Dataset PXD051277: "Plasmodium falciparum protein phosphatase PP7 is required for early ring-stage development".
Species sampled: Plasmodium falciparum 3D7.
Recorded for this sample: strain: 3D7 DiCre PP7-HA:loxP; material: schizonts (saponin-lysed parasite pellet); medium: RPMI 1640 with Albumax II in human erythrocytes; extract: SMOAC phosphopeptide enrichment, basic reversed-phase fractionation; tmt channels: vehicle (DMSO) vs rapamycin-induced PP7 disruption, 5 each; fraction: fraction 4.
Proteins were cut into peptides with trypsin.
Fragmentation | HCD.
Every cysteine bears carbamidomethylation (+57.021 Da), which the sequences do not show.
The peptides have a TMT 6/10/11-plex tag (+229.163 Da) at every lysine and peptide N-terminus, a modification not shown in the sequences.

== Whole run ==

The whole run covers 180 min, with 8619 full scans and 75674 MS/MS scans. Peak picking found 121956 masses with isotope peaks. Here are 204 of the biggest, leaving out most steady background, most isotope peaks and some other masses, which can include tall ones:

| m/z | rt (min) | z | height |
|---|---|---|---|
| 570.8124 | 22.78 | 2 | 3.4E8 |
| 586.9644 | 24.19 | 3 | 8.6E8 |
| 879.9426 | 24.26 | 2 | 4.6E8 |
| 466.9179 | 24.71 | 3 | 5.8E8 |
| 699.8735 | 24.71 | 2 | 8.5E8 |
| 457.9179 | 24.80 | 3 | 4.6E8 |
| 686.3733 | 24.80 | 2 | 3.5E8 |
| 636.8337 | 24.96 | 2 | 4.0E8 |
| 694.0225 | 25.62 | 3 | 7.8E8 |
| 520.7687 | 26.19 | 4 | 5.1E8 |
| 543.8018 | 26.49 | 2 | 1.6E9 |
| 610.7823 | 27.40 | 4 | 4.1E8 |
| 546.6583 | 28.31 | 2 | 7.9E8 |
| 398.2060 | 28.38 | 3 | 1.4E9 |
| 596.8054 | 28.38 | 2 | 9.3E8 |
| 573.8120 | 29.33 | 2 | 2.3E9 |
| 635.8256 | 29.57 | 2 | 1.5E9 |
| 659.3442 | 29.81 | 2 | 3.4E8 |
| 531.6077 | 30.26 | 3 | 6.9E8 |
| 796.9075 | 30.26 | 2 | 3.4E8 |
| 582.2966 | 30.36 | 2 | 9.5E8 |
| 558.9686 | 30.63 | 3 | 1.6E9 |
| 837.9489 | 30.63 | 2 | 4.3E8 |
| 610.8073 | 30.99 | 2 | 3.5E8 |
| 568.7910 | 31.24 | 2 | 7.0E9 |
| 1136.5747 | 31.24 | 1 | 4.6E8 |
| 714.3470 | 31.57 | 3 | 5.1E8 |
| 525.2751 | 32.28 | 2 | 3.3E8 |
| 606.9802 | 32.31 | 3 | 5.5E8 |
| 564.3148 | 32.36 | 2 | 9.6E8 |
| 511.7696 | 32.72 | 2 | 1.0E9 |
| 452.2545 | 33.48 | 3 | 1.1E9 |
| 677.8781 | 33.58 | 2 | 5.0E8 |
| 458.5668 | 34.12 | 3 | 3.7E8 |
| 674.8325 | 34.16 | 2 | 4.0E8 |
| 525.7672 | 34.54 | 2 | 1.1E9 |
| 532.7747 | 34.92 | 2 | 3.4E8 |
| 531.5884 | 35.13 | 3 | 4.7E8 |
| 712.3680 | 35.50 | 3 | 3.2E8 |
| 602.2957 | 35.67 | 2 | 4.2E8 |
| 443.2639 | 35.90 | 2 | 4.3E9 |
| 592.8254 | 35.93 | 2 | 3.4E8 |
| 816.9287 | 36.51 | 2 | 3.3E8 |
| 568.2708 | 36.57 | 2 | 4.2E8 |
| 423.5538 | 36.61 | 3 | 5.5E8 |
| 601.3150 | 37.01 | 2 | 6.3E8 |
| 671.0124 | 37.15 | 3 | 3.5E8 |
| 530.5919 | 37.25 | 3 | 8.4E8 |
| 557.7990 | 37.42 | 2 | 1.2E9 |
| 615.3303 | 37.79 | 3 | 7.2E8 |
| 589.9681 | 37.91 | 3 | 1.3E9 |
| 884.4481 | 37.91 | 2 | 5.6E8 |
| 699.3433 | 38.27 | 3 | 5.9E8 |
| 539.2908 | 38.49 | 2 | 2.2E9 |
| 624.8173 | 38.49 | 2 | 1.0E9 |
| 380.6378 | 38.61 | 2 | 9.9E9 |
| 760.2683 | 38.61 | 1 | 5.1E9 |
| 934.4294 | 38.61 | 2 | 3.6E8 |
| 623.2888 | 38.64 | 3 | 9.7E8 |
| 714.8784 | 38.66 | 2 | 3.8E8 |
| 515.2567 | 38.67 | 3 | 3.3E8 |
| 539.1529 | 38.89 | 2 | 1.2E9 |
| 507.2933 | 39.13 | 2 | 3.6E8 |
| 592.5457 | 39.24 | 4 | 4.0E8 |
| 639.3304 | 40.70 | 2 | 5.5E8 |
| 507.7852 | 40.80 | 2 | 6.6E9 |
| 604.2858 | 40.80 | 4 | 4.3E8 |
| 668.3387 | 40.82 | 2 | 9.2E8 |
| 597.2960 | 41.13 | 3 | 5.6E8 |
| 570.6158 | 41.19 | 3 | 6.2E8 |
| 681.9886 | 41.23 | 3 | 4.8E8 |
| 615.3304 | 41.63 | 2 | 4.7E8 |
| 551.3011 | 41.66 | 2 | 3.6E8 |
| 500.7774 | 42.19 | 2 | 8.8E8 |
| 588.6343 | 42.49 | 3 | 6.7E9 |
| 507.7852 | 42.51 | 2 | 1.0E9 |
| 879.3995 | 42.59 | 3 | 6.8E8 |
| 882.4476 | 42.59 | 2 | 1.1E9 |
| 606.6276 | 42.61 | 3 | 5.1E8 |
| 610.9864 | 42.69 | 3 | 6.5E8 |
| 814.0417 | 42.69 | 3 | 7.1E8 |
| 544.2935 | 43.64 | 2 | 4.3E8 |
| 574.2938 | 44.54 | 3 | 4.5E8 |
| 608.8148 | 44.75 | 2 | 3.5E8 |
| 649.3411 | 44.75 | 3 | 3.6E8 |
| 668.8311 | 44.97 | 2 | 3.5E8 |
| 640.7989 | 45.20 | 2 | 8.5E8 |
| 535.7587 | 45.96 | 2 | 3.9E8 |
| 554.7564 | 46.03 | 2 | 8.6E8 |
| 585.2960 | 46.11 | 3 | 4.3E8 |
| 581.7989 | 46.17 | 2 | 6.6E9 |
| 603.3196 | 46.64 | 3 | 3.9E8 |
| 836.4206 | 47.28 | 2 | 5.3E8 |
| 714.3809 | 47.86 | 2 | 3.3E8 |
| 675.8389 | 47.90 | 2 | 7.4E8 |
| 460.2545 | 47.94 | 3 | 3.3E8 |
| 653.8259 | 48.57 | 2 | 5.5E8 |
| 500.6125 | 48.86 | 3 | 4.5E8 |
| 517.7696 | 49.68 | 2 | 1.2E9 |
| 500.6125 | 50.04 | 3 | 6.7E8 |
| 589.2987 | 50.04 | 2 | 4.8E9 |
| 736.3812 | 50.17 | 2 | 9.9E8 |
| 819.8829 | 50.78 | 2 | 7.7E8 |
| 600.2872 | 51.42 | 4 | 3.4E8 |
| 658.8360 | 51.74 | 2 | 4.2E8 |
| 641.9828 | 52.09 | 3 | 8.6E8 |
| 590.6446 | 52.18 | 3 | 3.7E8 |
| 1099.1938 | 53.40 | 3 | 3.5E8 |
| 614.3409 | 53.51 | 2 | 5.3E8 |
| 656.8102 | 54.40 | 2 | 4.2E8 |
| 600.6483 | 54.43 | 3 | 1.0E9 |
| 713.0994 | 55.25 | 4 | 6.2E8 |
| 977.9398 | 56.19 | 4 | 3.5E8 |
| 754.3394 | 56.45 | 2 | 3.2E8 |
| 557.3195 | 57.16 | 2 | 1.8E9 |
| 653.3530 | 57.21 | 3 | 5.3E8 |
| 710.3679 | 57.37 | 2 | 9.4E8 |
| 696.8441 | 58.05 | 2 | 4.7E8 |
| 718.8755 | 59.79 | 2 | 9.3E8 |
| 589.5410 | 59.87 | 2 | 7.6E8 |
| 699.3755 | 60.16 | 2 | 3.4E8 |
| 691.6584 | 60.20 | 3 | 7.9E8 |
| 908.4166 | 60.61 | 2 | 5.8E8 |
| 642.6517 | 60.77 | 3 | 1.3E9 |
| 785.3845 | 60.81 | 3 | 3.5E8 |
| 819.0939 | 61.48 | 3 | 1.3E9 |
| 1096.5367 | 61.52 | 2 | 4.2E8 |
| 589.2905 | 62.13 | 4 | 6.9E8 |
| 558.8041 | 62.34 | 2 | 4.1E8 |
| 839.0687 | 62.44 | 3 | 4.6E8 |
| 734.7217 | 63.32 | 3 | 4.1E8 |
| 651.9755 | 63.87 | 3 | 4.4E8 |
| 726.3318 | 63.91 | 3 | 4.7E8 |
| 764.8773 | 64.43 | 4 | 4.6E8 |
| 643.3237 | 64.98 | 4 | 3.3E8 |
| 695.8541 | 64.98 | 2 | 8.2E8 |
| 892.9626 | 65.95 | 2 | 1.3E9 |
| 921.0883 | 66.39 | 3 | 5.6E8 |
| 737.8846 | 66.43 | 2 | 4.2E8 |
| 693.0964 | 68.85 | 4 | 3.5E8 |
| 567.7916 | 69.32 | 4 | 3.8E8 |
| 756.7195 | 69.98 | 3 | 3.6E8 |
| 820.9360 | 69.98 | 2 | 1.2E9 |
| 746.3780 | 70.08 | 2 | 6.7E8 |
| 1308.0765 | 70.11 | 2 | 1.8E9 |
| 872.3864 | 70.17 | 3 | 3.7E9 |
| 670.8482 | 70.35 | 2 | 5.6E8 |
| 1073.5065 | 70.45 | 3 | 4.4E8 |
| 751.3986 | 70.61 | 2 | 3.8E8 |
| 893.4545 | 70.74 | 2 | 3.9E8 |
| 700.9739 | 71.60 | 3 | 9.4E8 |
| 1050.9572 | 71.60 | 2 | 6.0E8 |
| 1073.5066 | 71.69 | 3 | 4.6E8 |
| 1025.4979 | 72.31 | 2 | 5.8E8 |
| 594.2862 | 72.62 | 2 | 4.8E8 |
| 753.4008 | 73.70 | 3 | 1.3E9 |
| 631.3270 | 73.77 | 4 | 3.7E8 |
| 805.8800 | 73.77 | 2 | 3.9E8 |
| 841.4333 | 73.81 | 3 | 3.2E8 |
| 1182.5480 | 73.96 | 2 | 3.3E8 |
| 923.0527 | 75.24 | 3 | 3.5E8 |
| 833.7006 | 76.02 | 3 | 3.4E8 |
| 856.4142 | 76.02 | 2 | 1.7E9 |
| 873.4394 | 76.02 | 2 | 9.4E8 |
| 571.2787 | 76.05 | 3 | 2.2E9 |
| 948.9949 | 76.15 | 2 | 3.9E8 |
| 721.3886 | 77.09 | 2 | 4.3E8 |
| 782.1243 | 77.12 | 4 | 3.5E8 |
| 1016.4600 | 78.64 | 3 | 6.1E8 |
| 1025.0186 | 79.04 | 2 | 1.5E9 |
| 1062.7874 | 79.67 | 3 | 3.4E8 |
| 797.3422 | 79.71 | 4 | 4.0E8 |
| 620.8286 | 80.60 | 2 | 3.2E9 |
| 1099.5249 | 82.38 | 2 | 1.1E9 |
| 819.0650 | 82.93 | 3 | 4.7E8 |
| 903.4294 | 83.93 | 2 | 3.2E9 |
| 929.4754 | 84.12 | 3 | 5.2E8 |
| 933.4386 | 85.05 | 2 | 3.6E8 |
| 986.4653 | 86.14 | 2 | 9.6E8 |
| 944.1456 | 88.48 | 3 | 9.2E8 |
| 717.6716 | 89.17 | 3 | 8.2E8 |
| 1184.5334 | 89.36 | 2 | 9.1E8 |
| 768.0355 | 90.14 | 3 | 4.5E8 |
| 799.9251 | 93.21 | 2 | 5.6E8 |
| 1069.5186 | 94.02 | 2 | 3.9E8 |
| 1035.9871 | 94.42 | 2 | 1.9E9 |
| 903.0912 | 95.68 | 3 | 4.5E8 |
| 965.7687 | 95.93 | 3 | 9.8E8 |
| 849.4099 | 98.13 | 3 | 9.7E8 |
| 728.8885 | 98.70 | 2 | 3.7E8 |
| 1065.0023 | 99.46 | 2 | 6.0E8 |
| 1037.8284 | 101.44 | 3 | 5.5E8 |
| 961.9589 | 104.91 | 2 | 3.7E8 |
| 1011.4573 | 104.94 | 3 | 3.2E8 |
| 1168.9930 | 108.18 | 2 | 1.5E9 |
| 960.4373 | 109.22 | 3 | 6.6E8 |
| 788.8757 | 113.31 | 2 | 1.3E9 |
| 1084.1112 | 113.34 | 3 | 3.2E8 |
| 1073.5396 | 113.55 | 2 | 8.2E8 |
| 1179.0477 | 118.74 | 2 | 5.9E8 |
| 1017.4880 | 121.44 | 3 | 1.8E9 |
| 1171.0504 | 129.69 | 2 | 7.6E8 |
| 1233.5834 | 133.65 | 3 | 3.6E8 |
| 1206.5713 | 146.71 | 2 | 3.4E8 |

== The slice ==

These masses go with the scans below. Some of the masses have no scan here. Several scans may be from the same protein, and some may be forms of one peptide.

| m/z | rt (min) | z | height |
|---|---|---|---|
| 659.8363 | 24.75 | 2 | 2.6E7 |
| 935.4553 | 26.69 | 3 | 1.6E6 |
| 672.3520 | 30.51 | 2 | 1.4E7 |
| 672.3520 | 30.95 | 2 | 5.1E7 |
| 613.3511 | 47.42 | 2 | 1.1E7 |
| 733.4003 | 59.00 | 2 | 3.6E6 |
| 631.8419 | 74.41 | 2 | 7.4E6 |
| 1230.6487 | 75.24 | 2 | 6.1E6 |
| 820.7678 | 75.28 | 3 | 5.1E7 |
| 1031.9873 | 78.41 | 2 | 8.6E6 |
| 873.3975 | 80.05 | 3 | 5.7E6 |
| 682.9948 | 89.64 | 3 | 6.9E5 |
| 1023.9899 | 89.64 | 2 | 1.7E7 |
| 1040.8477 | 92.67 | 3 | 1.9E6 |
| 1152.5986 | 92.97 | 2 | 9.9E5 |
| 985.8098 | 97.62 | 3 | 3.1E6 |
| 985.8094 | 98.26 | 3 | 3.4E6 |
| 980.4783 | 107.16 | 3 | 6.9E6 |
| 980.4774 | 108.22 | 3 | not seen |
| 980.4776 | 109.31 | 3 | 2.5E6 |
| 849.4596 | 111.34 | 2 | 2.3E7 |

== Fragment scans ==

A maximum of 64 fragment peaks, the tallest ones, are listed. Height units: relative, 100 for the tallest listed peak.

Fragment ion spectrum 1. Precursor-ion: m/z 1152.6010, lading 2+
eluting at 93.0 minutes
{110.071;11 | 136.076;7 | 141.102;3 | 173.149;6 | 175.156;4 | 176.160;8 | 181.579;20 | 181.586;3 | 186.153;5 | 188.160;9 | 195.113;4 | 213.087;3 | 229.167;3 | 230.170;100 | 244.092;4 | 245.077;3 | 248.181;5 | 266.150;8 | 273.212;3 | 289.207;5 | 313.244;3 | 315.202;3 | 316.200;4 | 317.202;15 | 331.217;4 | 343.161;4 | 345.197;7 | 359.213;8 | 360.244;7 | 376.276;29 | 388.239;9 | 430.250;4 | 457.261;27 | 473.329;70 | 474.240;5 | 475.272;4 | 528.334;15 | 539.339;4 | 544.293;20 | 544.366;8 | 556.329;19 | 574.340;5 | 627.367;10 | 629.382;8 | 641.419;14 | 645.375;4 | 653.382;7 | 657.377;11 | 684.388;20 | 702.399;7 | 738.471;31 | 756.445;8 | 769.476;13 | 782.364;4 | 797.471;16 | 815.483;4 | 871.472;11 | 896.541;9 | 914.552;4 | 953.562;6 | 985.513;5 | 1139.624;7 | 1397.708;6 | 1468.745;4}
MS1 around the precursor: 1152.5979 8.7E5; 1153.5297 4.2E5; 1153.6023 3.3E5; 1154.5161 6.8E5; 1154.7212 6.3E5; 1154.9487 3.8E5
Candidate: SAS(+79.97)VAGIVGADEEAPPAPK [confident]
Protein: Rhoptry-associated protein 1 (PF3D7_1410400, Q8ILZ1)
Fragment assignments: 195.113 int PP; 230.170 intact tag; 244.092 int GAD; 245.077 int DE; 266.150 int APP; 289.207 a1; 317.202 b1; 343.161 int VGAD; 360.244 a2; 376.276 y1; 388.239 b2; 457.261 b3-H3PO4; 473.329 y2; 544.366 y3; 556.329 b4-H3PO4; 627.367 b5-H3PO4; 641.419 y4; 684.388 b6-H3PO4; 738.471 y5; 782.364 b6; 797.471 b7-H3PO4; 896.541 b8-H3PO4; 953.562 b9-H3PO4; 1139.624 b11-H3PO4; 1397.708 b13-H3PO4; 1468.745 b14-H3PO4

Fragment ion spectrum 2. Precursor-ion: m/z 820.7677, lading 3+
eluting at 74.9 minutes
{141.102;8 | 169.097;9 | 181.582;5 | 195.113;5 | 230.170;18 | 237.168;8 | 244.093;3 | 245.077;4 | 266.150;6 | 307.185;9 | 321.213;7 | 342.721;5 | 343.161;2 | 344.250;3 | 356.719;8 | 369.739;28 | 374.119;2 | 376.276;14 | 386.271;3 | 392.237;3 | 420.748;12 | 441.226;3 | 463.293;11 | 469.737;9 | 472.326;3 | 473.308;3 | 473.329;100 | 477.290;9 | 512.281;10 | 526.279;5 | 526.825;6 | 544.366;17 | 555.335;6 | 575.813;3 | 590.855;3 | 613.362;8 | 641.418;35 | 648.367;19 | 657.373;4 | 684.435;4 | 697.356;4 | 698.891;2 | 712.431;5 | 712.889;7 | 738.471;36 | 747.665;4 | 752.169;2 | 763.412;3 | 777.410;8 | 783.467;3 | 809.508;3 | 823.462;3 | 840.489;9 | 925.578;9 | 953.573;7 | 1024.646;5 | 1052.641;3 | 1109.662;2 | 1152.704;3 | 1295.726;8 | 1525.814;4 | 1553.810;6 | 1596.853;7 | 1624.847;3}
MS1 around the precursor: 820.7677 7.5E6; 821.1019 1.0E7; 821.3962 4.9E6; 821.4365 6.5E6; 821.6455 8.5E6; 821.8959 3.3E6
Against scan 1, the neutral mass is about 156.09 Da heavier. Recurring here: that scan's y1, y2, y3, y4 and y5. Shifted by that mass: scan 1's b1 to 473.308 (b2 here).
Candidate: RSAS(+79.97)VAGIVGADEEAPPAPK [fairly confident]; else RS(+79.97)ASVAGIVGADEEAPPAPK [doubtful]
Positional isomers that this scan does not fully resolve.
Protein: Rhoptry-associated protein 1 (PF3D7_1410400, Q8ILZ1)
Fragment assignments (first sequence): 141.102 int AP-CO; 169.097 int AP; 195.113 int PP; 230.170 intact tag; 237.168 y2^2+; 244.093 int GAD; 245.077 int DE; 266.150 int APP; 307.185 b4-H3PO4^2+; 321.213 y4^2+; 343.161 int VGAD; 356.719 b5-H3PO4^2+; 369.739 y5^2+; 374.119 int DEE; 376.276 y1; 386.271 b1; 392.237 b6-H3PO4^2+; 420.748 b7-H3PO4^2+; 441.226 b6^2+; 469.737 b7^2+; 473.308 b2; 473.329 y2; 477.290 b8-H3PO4^2+; 526.279 b8^2+; 526.825 b9-H3PO4^2+; 544.366 y3; 555.335 b10-H3PO4^2+; 575.813 b9^2+; 590.855 b11-H3PO4^2+; 613.362 b4-H3PO4; 641.418 y4; 648.367 b12-H3PO4^2+; 697.356 b12^2+; 712.431 b5-H3PO4; 712.889 b13-H3PO4^2+; 738.471 y5; 777.410 b14-H3PO4^2+; 783.467 b6-H3PO4; 809.508 y6; 840.489 b7-H3PO4; 953.573 b8-H3PO4; 1052.641 b9-H3PO4; 1109.662 b10-H3PO4; 1295.726 b12-H3PO4; 1553.810 b14-H3PO4; 1624.847 b15-H3PO4

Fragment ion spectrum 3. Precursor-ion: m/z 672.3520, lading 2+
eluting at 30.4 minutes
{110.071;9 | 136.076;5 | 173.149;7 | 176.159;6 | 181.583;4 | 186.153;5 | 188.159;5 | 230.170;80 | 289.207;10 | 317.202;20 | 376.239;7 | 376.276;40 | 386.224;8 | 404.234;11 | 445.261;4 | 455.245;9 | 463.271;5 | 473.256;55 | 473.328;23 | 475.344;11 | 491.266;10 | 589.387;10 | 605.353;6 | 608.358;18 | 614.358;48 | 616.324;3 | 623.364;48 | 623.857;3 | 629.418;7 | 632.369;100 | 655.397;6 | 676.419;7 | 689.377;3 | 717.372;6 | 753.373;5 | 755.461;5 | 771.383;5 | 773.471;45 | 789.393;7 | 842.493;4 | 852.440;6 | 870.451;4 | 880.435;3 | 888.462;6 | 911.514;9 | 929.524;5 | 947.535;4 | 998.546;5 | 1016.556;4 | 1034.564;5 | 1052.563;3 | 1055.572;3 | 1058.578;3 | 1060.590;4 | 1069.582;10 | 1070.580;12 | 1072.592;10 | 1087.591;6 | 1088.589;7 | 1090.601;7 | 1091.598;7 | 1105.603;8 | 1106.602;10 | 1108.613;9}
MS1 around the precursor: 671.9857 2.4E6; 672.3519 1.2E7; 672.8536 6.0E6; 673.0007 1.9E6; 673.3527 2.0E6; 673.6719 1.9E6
Candidate: SSS(+79.97)PSNVK [confident]
Protein: Rhoptry-associated protein 1 (PF3D7_1410400, Q8ILZ1)
Fragment assignments: 230.170 intact tag; 289.207 a1; 317.202 b1; 376.239 a2; 376.276 y1; 386.224 b2-H2O; 404.234 b2; 473.256 b3-H3PO4; 475.344 y2; 589.387 y3; 623.364 prec-H3PO4^2+; 676.419 y4; 755.461 y5-H2O; 771.383 b6-H3PO4; 773.471 y5; 842.493 y6-H3PO4; 870.451 b7-H3PO4; 929.524 y7-H3PO4

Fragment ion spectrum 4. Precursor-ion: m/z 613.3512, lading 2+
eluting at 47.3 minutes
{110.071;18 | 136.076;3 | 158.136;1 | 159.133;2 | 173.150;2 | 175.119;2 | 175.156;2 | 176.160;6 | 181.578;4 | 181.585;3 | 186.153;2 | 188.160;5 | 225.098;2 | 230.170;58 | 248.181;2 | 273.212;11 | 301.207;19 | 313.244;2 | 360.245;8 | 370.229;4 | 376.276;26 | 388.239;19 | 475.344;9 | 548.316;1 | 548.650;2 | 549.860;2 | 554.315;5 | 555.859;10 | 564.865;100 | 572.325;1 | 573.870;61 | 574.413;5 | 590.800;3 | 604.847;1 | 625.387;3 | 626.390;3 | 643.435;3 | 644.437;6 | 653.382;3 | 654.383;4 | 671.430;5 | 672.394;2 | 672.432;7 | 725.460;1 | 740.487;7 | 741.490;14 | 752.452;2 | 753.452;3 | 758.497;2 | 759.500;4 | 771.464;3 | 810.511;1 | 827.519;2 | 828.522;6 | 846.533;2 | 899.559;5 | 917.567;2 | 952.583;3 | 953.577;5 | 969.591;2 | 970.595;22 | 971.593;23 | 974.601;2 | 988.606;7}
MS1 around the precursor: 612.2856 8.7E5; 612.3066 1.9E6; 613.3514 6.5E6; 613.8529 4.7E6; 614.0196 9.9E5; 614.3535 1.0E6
Candidate: ASPS(+79.97)VVK [fairly confident]
Protein: Rhoptry-associated protein 1 (PF3D7_1410400, Q8ILZ1)
Fragment assignments: 230.170 intact tag; 273.212 a1; 301.207 b1; 360.245 a2; 370.229 b2-H2O; 376.276 y1; 388.239 b2; 475.344 y2; 554.315 b4-H3PO4; 574.413 y3; 643.435 y4-H3PO4; 653.382 b5-H3PO4; 740.487 y5-H3PO4; 752.452 b6-H3PO4; 827.519 y6-H3PO4

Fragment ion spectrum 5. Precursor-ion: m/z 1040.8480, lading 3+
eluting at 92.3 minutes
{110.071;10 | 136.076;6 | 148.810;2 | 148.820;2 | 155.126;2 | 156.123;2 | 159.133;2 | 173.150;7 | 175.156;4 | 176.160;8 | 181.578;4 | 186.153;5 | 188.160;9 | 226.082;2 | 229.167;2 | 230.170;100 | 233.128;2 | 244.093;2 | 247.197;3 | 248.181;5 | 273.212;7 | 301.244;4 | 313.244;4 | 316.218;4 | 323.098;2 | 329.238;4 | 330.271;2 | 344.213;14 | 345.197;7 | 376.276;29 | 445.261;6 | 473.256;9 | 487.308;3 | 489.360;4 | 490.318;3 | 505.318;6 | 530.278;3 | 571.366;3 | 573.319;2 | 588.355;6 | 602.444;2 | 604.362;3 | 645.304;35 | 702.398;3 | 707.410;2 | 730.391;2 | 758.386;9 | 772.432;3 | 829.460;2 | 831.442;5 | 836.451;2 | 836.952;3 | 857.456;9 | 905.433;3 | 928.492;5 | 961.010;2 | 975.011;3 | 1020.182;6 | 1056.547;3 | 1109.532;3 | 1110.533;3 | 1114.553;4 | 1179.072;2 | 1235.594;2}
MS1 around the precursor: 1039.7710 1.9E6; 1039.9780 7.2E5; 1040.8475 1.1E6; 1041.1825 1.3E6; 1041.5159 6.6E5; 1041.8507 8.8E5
Candidate: NEGDLVAQKEEFEYDENM(+15.99)EK [confident]
Protein: Rhoptry-associated protein 1 (PF3D7_1410400, Q8ILZ1)
Fragment assignments: 136.076 Y immonium; 230.170 intact tag; 316.218 a1; 344.213 b1; 376.276 y1; 445.261 a2; 473.256 b2; 487.308 y2-H2O; 505.318 y2; 530.278 b3; 588.355 y3-CH4SO; 645.304 b4; 702.398 y4-CH4SO; 707.410 b9^2+; 730.391 a5; 758.386 b5; 829.460 a6; 831.442 y5-CH4SO; 836.451 b11^2+; 836.952 b11^2+ isotope; 857.456 b6; 928.492 b7; 1056.547 b8; 1109.532 y7-CH4SO; 1110.533 y7-CH4SO isotope

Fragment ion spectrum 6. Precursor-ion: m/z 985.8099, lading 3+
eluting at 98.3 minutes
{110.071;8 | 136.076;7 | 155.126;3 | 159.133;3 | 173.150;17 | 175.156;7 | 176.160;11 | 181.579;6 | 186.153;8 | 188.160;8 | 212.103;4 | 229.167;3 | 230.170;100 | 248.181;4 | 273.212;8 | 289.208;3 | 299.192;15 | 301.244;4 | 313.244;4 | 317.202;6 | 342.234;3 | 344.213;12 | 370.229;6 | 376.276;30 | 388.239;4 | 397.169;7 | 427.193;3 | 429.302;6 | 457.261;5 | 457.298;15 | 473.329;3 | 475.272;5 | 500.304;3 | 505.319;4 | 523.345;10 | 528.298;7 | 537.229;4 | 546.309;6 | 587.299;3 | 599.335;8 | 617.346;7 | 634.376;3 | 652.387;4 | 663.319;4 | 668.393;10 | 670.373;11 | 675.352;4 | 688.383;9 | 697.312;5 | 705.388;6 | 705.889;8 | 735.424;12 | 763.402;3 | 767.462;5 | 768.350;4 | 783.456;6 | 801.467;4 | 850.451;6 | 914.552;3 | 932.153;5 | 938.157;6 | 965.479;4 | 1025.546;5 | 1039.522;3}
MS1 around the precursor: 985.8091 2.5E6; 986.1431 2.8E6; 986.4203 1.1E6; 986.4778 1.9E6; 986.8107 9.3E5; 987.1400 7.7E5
Candidate: SASAAAILEEDDS(+79.97)KDDM(+15.99)EFK [fairly confident]
Protein: Rhoptry-associated protein 1 (PF3D7_1410400, Q8ILZ1)
Fragment assignments: 230.170 intact tag; 289.208 a1; 317.202 b1; 370.229 b2-H2O; 376.276 y1; 388.239 b2; 457.261 b3-H2O; 475.272 b3; 523.345 y2; 528.298 b4-H2O; 546.309 b4; 599.335 b5-H2O; 617.346 b5; 634.376 y3-H2O; 652.387 y3; 670.373 b6-H2O; 688.383 b6; 735.424 y4-CH4SO; 783.456 b7-H2O; 801.467 b7; 850.451 y5-CH4SO; 914.552 b8; 965.479 y6-CH4SO

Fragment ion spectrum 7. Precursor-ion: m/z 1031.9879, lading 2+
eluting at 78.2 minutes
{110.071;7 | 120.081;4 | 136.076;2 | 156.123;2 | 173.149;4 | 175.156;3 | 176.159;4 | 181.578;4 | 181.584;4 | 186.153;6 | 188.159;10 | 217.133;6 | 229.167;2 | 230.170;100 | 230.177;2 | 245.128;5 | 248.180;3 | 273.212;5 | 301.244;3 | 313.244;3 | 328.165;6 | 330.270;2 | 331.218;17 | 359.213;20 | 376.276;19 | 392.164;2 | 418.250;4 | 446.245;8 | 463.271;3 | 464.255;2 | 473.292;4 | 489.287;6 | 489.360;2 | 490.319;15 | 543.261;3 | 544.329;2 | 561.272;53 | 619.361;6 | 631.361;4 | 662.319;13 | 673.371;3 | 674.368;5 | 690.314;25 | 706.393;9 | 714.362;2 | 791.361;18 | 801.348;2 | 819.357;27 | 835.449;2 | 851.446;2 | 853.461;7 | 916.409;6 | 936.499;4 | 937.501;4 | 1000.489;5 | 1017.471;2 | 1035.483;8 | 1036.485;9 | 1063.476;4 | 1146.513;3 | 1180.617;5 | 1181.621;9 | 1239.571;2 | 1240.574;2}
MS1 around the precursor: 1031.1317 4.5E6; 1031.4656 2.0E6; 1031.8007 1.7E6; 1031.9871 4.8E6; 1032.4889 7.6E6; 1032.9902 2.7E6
Candidate: ESDEEPFM(+15.99)FSENK [confident]
Protein: Rhoptry-associated protein 1 (PF3D7_1410400, Q8ILZ1)
Fragment assignments: 120.081 F immonium; 217.133 int PF-CO; 230.170 intact tag; 245.128 int PF; 331.218 a1; 359.213 b1; 376.276 y1; 392.164 int PFM(+15.99); 418.250 a2; 446.245 b2; 473.292 y2-NH3; 490.319 y2; 543.261 b3-H2O; 561.272 b3; 619.361 y3; 662.319 a4; 690.314 b4; 706.393 y4; 791.361 a5; 801.348 b5-H2O; 819.357 b5; 835.449 y5-H2O; 853.461 y5; 916.409 b6; 936.499 y6-CH4SO; 937.501 y6-CH4SO isotope; 1000.489 y6; 1035.483 a7; 1036.485 a7 isotope; 1063.476 b7; 1146.513 b8-CH4SO; 1180.617 y8-CH4SO

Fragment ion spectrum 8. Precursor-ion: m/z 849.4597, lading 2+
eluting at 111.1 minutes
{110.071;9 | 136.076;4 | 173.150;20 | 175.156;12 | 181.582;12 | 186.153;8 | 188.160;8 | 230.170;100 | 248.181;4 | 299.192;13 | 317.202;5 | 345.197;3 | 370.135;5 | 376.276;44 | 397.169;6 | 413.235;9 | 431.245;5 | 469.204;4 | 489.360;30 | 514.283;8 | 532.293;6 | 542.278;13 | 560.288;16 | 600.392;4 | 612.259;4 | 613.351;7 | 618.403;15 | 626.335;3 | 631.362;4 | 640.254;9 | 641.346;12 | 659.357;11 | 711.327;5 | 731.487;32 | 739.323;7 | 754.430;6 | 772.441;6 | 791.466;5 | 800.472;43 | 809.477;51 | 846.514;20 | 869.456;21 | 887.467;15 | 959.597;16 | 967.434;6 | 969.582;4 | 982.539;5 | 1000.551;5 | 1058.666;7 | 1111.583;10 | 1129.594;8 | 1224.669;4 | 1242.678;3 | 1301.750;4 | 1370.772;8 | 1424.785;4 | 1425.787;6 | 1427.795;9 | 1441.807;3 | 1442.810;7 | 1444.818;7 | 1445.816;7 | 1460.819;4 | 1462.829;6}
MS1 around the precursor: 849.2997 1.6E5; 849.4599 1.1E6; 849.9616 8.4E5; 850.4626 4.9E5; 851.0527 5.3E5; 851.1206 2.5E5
Candidate: S(+79.97)NEVIDLELK [confident]
Protein: Putative metal ion transporter ZIPCO (ZIPCO, Q8IJI1)
Fragment assignments: 230.170 intact tag; 376.276 y1; 397.169 b1; 413.235 b2-H3PO4; 489.360 y2; 542.278 b3-H3PO4; 600.392 y3-H2O; 612.259 a3; 618.403 y3; 640.254 b3; 641.346 b4-H3PO4; 711.327 a4; 731.487 y4; 739.323 b4; 754.430 b5-H3PO4; 800.472 prec-H3PO4^2+; 846.514 y5; 869.456 b6-H3PO4; 959.597 y6; 967.434 b6; 982.539 b7-H3PO4; 1058.666 y7; 1111.583 b8-H3PO4; 1224.669 b9-H3PO4; 1301.750 y9

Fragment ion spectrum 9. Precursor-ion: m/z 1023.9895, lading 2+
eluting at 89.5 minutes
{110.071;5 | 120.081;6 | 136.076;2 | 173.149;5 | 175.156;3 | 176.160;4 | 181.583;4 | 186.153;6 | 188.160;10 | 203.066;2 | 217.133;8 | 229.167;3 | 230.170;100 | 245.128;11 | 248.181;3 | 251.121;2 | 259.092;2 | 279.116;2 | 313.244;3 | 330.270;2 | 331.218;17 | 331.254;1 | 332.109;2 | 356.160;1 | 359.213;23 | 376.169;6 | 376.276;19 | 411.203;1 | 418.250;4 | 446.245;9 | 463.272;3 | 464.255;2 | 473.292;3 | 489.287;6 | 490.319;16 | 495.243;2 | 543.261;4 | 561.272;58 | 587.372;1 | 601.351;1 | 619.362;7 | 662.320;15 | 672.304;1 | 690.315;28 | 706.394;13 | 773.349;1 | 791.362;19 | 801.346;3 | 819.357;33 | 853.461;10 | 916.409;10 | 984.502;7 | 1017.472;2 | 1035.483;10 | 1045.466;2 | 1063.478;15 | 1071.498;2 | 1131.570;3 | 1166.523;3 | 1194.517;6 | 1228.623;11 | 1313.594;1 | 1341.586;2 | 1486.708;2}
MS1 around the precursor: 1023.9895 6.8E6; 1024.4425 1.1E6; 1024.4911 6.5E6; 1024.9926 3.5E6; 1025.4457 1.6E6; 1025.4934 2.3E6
Against scan 7, this peptide measures about 16.00 Da lighter. Recurring here: that scan's b5, b6, b7, y1, y2, y3, y4 and y5. Shifted by that mass: scan 7's y6 to 984.502.
Candidate: ESDEEPFMFSENK [confident]
Protein: Rhoptry-associated protein 1 (PF3D7_1410400, Q8ILZ1)
Fragment assignments: 120.081 F immonium; 203.066 int SD; 217.133 int PF-CO; 230.170 intact tag; 245.128 int PF; 251.121 int FM-CO; 259.092 int EE; 279.116 int FM; 331.218 a1; 332.109 int SDE; 359.213 b1; 376.169 int PFM; 376.276 y1; 418.250 a2; 446.245 b2; 473.292 y2-NH3; 490.319 y2; 543.261 b3-H2O; 561.272 b3; 601.351 y3-H2O; 619.362 y3; 662.320 a4; 672.304 b4-H2O; 690.315 b4; 706.394 y4; 791.362 a5; 801.346 b5-H2O; 819.357 b5; 853.461 y5; 916.409 b6; 984.502 y6; 1035.483 a7; 1045.466 b7-H2O; 1063.478 b7; 1131.570 y7; 1166.523 a8; 1194.517 b8; 1228.623 y8; 1313.594 a9; 1341.586 b9; 1486.708 y10

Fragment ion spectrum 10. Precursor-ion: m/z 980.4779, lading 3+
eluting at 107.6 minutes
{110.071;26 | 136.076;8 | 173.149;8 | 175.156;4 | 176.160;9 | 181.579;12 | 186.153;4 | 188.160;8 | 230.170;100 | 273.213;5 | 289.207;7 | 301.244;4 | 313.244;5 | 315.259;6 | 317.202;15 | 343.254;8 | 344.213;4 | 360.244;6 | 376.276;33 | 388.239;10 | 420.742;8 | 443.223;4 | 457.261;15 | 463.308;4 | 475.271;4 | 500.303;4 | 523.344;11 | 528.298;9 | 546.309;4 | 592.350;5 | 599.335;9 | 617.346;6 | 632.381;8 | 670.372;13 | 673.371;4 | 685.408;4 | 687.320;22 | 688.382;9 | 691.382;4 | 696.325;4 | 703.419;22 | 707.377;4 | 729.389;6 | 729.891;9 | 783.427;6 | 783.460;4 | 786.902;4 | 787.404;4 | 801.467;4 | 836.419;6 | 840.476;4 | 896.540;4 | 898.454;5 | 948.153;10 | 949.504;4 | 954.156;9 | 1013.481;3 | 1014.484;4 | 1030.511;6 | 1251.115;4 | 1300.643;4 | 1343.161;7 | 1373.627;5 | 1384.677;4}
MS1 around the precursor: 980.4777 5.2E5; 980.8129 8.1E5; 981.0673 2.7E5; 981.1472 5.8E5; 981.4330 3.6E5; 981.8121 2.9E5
Against scan 6, the neutral mass is about 16.00 Da lighter. Recurring here: scan 6's b2, b3, b4, b5, b6, b7, y1 and y2.
Candidate: SASAAAILEEDDS(+79.97)KDDMEFK [fairly confident]; else SAS(+79.97)AAAILEEDDSKDDMEFK [doubtful]
Positional isomers that this scan does not fully resolve.
Protein: Rhoptry-associated protein 1 (PF3D7_1410400, Q8ILZ1)
Fragment assignments (first sequence): 230.170 intact tag; 289.207 a1; 317.202 b1; 360.244 a2; 376.276 y1; 388.239 b2; 457.261 b3-H2O; 475.271 b3; 523.344 y2; 528.298 b4-H2O; 546.309 b4; 599.335 b5-H2O; 617.346 b5; 670.372 b6-H2O; 688.382 b6; 783.427 y4; 783.460 b7-H2O; 801.467 b7; 896.540 b8-H2O; 898.454 y5; 1013.481 y6; 1014.484 y6 isotope; 1384.677 b12-H2O

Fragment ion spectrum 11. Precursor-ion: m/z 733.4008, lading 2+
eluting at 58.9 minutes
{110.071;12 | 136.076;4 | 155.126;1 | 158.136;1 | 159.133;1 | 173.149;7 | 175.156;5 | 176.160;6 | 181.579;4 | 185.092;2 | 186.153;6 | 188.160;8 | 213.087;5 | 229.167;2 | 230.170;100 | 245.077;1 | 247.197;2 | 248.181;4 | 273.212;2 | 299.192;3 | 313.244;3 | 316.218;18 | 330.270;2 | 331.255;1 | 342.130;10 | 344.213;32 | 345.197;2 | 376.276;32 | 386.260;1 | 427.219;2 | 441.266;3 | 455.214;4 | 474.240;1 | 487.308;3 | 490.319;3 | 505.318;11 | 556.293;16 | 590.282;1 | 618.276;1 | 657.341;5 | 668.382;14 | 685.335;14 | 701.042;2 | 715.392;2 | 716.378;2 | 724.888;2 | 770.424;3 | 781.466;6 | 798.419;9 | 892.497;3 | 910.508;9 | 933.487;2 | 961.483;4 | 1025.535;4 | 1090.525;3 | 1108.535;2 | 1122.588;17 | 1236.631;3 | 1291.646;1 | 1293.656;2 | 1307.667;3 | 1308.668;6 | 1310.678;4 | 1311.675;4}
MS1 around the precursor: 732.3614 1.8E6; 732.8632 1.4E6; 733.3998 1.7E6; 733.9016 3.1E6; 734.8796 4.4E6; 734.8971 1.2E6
Candidate: NPDELYEK [confident]
Protein: Rhoptry-associated protein 1 (PF3D7_1410400, Q8ILZ1)
Fragment assignments: 136.076 Y immonium; 185.092 int PD-CO; 213.087 int PD; 230.170 intact tag; 245.077 int DE; 316.218 a1; 342.130 int PDE; 344.213 b1; 376.276 y1; 441.266 b2; 455.214 int PDEL; 487.308 y2-H2O; 505.318 y2; 556.293 b3; 618.276 int PDELY; 657.341 a4; 668.382 y3; 685.335 b4; 724.888 prec-NH3^2+; 770.424 a5; 781.466 y4; 798.419 b5; 892.497 y5-H2O; 910.508 y5; 933.487 a6; 961.483 b6; 1025.535 y6; 1090.525 b7; 1122.588 y7

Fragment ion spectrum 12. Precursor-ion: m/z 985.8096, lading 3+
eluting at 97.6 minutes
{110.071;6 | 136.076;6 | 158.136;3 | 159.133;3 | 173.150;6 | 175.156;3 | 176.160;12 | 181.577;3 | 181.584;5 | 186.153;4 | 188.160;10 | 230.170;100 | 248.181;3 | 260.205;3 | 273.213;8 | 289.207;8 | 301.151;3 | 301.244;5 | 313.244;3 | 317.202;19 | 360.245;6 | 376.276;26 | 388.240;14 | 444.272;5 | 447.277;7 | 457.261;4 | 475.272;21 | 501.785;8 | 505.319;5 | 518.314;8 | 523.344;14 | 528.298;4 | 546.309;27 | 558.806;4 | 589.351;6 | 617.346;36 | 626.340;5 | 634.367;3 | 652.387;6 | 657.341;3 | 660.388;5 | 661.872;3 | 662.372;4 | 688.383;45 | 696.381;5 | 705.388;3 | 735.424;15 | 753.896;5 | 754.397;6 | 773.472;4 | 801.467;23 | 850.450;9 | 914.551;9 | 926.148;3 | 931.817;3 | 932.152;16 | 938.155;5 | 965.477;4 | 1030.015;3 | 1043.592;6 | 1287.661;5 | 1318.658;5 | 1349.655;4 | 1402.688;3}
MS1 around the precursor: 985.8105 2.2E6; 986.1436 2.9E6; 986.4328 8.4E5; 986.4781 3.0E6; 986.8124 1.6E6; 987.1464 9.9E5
Same precursor as scan 6. The peaks in common include scan 6's b4, b5, b6, b7, b8, y1, y2 and y3.
Candidate: SASAAAILEEDDS(+79.97)KDDM(+15.99)EFK [confident]
Protein: Rhoptry-associated protein 1 (PF3D7_1410400, Q8ILZ1)
Fragment assignments: 230.170 intact tag; 289.207 a1; 301.151 int ASAA; 317.202 b1; 360.245 a2; 376.276 y1; 388.240 b2; 447.277 a3; 457.261 b3-H2O; 475.272 b3; 518.314 a4; 523.344 y2; 528.298 b4-H2O; 546.309 b4; 589.351 a5; 617.346 b5; 652.387 y3; 660.388 a6; 688.383 b6; 735.424 y4-CH4SO; 773.472 a7; 801.467 b7; 850.450 y5-CH4SO; 914.551 b8; 965.477 y6-CH4SO; 1030.015 b16-H3PO4^2+; 1043.592 b9; 1287.661 b11; 1402.688 b12

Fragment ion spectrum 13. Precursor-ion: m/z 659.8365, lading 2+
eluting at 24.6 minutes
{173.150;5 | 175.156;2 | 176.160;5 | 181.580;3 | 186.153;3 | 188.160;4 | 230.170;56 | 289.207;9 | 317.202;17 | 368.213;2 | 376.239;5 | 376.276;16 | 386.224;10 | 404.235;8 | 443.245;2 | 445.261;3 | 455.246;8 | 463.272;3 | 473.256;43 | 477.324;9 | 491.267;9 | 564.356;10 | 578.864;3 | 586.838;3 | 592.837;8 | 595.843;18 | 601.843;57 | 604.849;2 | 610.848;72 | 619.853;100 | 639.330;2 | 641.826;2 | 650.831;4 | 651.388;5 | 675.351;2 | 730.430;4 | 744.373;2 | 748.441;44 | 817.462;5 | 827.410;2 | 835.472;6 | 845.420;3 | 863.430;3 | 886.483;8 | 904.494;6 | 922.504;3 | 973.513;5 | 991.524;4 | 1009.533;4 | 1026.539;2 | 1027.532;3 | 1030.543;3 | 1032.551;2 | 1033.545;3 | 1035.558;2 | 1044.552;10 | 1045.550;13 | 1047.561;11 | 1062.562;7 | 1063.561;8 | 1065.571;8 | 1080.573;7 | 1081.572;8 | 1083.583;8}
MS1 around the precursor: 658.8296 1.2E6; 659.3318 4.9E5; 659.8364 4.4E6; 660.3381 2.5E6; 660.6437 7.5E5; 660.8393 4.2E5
Candidate: SSS(+79.97)PSSTK [fairly confident]; else SS(+79.97)SPSSTK [doubtful]
Positional isomers that this scan does not fully resolve.
Protein: Rhoptry-associated protein 1 (PF3D7_1410400, Q8ILZ1)
Fragment assignments (first sequence): 230.170 intact tag; 289.207 a1; 317.202 b1; 376.239 a2; 376.276 y1; 386.224 b2-H2O; 404.235 b2; 473.256 b3-H3PO4; 477.324 y2; 564.356 y3; 610.848 prec-H3PO4^2+; 650.831 prec-H2O^2+; 651.388 y4; 730.430 y5-H2O; 744.373 b6-H3PO4; 748.441 y5; 817.462 y6-H3PO4; 845.420 b7-H3PO4; 904.494 y7-H3PO4

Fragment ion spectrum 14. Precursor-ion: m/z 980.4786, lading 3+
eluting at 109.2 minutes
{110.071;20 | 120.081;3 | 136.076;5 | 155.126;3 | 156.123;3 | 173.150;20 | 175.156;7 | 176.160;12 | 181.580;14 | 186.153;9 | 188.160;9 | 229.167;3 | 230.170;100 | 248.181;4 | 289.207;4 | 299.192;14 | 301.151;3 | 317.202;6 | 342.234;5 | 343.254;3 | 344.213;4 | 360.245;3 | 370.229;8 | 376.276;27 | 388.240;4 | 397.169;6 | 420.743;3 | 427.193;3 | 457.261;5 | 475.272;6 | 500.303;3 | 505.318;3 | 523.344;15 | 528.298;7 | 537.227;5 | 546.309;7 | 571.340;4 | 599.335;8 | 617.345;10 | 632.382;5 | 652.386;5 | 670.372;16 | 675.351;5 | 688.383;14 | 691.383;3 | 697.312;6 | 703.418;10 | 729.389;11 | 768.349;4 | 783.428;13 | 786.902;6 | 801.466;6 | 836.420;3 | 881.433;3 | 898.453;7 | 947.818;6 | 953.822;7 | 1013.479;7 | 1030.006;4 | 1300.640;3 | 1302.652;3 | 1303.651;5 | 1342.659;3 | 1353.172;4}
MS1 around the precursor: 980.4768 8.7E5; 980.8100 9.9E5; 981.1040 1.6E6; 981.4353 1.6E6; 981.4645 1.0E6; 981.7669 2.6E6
Same precursor as scan 10, but 2 min later. A modification may sit on another residue here, which would move the fragments between the two sites. Shared peaks include that scan's b1, b2, y1, y2, y4, y5 and y6.
Candidate: SAS(+79.97)AAAILEEDDSKDDMEFK [tentative]; else S(+79.97)ASAAAILEEDDSKDDMEFK [doubtful]; else SASAAAILEEDDS(+79.97)KDDMEFK [doubtful]
Positional isomers that this scan does not fully resolve.
Protein: Rhoptry-associated protein 1 (PF3D7_1410400, Q8ILZ1)
Fragment assignments (first sequence): 120.081 F immonium; 230.170 intact tag; 289.207 a1; 317.202 b1; 360.245 a2; 370.229 b2-H2O; 376.276 y1; 388.240 b2; 457.261 b3-H3PO4; 523.344 y2; 528.298 b4-H3PO4; 537.227 b3-H2O; 599.335 b5-H3PO4; 652.386 y3; 670.372 b6-H3PO4; 675.351 int DDSK; 697.312 b5; 729.389 y8^2+; 768.349 b6; 783.428 y4; 786.902 y9^2+; 881.433 b7; 898.453 y5; 947.818 prec-H3PO4^3+; 1013.479 y6; 1030.006 y13^2+

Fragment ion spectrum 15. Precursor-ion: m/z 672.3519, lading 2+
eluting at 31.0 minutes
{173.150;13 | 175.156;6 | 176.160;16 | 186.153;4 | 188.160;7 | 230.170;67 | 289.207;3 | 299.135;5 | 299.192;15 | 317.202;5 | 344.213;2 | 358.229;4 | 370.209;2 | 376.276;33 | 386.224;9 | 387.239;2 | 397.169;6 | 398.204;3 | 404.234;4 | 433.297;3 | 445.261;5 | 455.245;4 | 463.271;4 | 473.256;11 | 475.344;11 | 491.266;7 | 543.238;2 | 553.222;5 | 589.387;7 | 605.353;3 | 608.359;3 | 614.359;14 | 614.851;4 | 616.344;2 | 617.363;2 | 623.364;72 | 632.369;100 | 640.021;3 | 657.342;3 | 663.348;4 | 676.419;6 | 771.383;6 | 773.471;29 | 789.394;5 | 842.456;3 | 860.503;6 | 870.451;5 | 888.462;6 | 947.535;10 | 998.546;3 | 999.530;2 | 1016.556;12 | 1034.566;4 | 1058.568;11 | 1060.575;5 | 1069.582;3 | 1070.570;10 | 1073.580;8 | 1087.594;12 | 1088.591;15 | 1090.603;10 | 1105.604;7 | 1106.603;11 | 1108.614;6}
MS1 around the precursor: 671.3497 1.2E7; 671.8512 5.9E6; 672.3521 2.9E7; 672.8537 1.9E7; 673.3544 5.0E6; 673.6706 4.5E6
The same precursor as scan 3. A modification may sit on another residue here, which would move the fragments between the two sites. Recurring here: scan 3's y1, y2, y3, y4 and y5.
Candidate: S(+79.97)SSPSNVK [confident]
Protein: Rhoptry-associated protein 1 (PF3D7_1410400, Q8ILZ1)
Fragment assignments: 230.170 intact tag; 299.135 int PSN; 376.276 y1; 386.224 b2-H3PO4; 387.239 y5^2+; 397.169 b1; 398.204 int PSNV; 473.256 b3-H3PO4; 475.344 y2; 543.238 a3; 553.222 b3-H2O; 589.387 y3; 623.364 prec-H3PO4^2+; 657.342 b5-H3PO4; 663.348 prec-H2O^2+; 676.419 y4; 771.383 b6-H3PO4; 773.471 y5; 860.503 y6; 870.451 b7-H3PO4; 947.535 y7

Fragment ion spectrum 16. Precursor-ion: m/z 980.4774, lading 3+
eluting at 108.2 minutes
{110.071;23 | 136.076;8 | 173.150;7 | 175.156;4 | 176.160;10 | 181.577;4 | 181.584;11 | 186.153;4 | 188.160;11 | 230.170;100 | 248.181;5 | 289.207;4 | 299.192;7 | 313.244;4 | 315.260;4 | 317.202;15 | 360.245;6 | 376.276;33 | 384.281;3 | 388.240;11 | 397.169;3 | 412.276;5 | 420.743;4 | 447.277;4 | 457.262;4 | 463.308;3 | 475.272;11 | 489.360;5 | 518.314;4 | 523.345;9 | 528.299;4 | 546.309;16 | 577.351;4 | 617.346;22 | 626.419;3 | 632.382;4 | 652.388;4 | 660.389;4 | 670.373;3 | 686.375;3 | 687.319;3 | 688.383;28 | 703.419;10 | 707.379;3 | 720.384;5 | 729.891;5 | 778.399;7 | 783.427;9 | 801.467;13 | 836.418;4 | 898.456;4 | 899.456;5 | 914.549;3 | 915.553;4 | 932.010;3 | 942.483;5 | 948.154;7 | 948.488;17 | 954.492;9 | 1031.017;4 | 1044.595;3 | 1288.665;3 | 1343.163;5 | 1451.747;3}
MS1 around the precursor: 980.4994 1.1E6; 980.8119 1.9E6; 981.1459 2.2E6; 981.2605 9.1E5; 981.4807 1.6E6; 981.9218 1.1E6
The same precursor as scan 10. Shared peaks include that scan's b4, b5, b6, b7, y1, y2, y4 and y5.
Candidate: SASAAAILEEDDS(+79.97)KDDMEFK [confident]
Protein: Rhoptry-associated protein 1 (PF3D7_1410400, Q8ILZ1)
Fragment assignments: 230.170 intact tag; 289.207 a1; 317.202 b1; 360.245 a2; 376.276 y1; 388.240 b2; 447.277 a3; 457.262 b3-H2O; 475.272 b3; 518.314 a4; 523.345 y2; 528.299 b4-H2O; 546.309 b4; 617.346 b5; 652.388 y3; 660.389 a6; 670.373 b6-H2O; 688.383 b6; 720.384 y8-H3PO4^2+; 783.427 y4; 801.467 b7; 898.456 y5; 899.456 y5 isotope; 914.549 b8; 915.553 b8 isotope

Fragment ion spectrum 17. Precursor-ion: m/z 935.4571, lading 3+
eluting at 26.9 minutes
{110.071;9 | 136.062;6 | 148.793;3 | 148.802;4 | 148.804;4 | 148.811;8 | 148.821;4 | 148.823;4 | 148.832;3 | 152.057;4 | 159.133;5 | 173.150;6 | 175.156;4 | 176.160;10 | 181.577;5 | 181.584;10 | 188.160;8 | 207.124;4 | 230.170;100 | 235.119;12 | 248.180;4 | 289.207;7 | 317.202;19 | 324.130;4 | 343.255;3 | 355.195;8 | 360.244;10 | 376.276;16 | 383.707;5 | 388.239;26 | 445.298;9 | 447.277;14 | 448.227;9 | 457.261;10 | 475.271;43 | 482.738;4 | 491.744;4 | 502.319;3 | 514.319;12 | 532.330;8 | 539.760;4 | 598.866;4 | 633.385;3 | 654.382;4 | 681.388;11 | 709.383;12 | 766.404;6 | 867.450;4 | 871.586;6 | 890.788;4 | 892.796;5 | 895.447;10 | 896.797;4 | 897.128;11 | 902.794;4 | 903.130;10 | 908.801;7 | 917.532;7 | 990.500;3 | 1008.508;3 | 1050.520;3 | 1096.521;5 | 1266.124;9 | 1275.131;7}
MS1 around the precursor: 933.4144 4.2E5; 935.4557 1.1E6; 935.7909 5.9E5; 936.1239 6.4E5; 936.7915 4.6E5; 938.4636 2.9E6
Candidate: SASPHGESNSSEESTTKSS(+79.97)K [leaning]; else SASPHGESNSSEESTTKS(+79.97)SK [doubtful]
Positional isomers that this scan does not fully resolve.
Protein: Rhoptry-associated protein 1 (PF3D7_1410400, Q8ILZ1)
Fragment assignments (first sequence): 110.071 H immonium; 207.124 int PH-CO; 230.170 intact tag; 235.119 int PH; 289.207 a1; 317.202 b1; 324.130 int HGE; 355.195 b5^2+; 360.244 a2; 376.276 y1; 383.707 b6^2+; 388.239 b2; 445.298 y2-H3PO4; 447.277 a3; 448.227 b7^2+; 457.261 b3-H2O; 475.271 b3; 482.738 b8-H2O^2+; 491.744 b8^2+; 532.330 y3-H3PO4; 539.760 b9-H2O^2+; 654.382 y8-H3PO4^2+; 681.388 a5; 709.383 b5; 766.404 b6; 867.450 a7; 895.447 b7; 902.794 prec-H3PO4^3+; 903.130 prec-H3PO4^3+ isotope; 1096.521 b9

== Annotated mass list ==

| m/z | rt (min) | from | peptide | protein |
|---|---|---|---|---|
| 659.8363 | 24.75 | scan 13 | SSS(+79.97)PSSTK (site uncertain) | Rhoptry-associated protein 1 (Q8ILZ1) |
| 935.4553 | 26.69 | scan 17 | SASPHGESNSSEESTTKSS(+79.97)K (site uncertain) | Rhoptry-associated protein 1 (Q8ILZ1) |
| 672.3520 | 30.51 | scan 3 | SSS(+79.97)PSNVK | Rhoptry-associated protein 1 (Q8ILZ1) |
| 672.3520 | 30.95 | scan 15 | S(+79.97)SSPSNVK | Rhoptry-associated protein 1 (Q8ILZ1) |
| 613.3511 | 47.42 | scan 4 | ASPS(+79.97)VVK | Rhoptry-associated protein 1 (Q8ILZ1) |
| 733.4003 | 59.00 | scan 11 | NPDELYEK | Rhoptry-associated protein 1 (Q8ILZ1) |
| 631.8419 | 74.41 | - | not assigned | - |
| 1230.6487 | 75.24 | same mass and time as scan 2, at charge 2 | RSAS(+79.97)VAGIVGADEEAPPAPK (site uncertain) | Rhoptry-associated protein 1 (Q8ILZ1) |
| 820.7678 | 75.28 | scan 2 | RSAS(+79.97)VAGIVGADEEAPPAPK (site uncertain) | Rhoptry-associated protein 1 (Q8ILZ1) |
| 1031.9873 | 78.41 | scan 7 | ESDEEPFM(+15.99)FSENK | Rhoptry-associated protein 1 (Q8ILZ1) |
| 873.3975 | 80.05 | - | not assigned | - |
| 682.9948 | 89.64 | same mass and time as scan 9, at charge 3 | ESDEEPFMFSENK | Rhoptry-associated protein 1 (Q8ILZ1) |
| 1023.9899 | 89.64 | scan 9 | ESDEEPFMFSENK | Rhoptry-associated protein 1 (Q8ILZ1) |
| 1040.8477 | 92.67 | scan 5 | NEGDLVAQKEEFEYDENM(+15.99)EK | Rhoptry-associated protein 1 (Q8ILZ1) |
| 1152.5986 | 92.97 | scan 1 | SAS(+79.97)VAGIVGADEEAPPAPK | Rhoptry-associated protein 1 (Q8ILZ1) |
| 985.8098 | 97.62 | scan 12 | SASAAAILEEDDS(+79.97)KDDM(+15.99)EFK | Rhoptry-associated protein 1 (Q8ILZ1) |
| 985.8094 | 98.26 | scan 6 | SASAAAILEEDDS(+79.97)KDDM(+15.99)EFK | Rhoptry-associated protein 1 (Q8ILZ1) |
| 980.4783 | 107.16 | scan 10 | SASAAAILEEDDS(+79.97)KDDMEFK (site uncertain) | Rhoptry-associated protein 1 (Q8ILZ1) |
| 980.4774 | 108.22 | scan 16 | SASAAAILEEDDS(+79.97)KDDMEFK | Rhoptry-associated protein 1 (Q8ILZ1) |
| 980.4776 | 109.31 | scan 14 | SAS(+79.97)AAAILEEDDSKDDMEFK (site uncertain) | Rhoptry-associated protein 1 (Q8ILZ1) |
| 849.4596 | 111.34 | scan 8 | S(+79.97)NEVIDLELK | ZIPCO |

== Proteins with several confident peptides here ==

- Scans 1, 2, 3, 4, 5, 6, 7, 9, 10, 11, 12, 13, 14, 15, 16 and 17: 10 peptides of Rhoptry-associated protein 1 (PF3D7_1410400, Q8ILZ1). These scans cover residues 104-130, 144-199, 234-253, 268-280 and 555-562 of its 782 residues.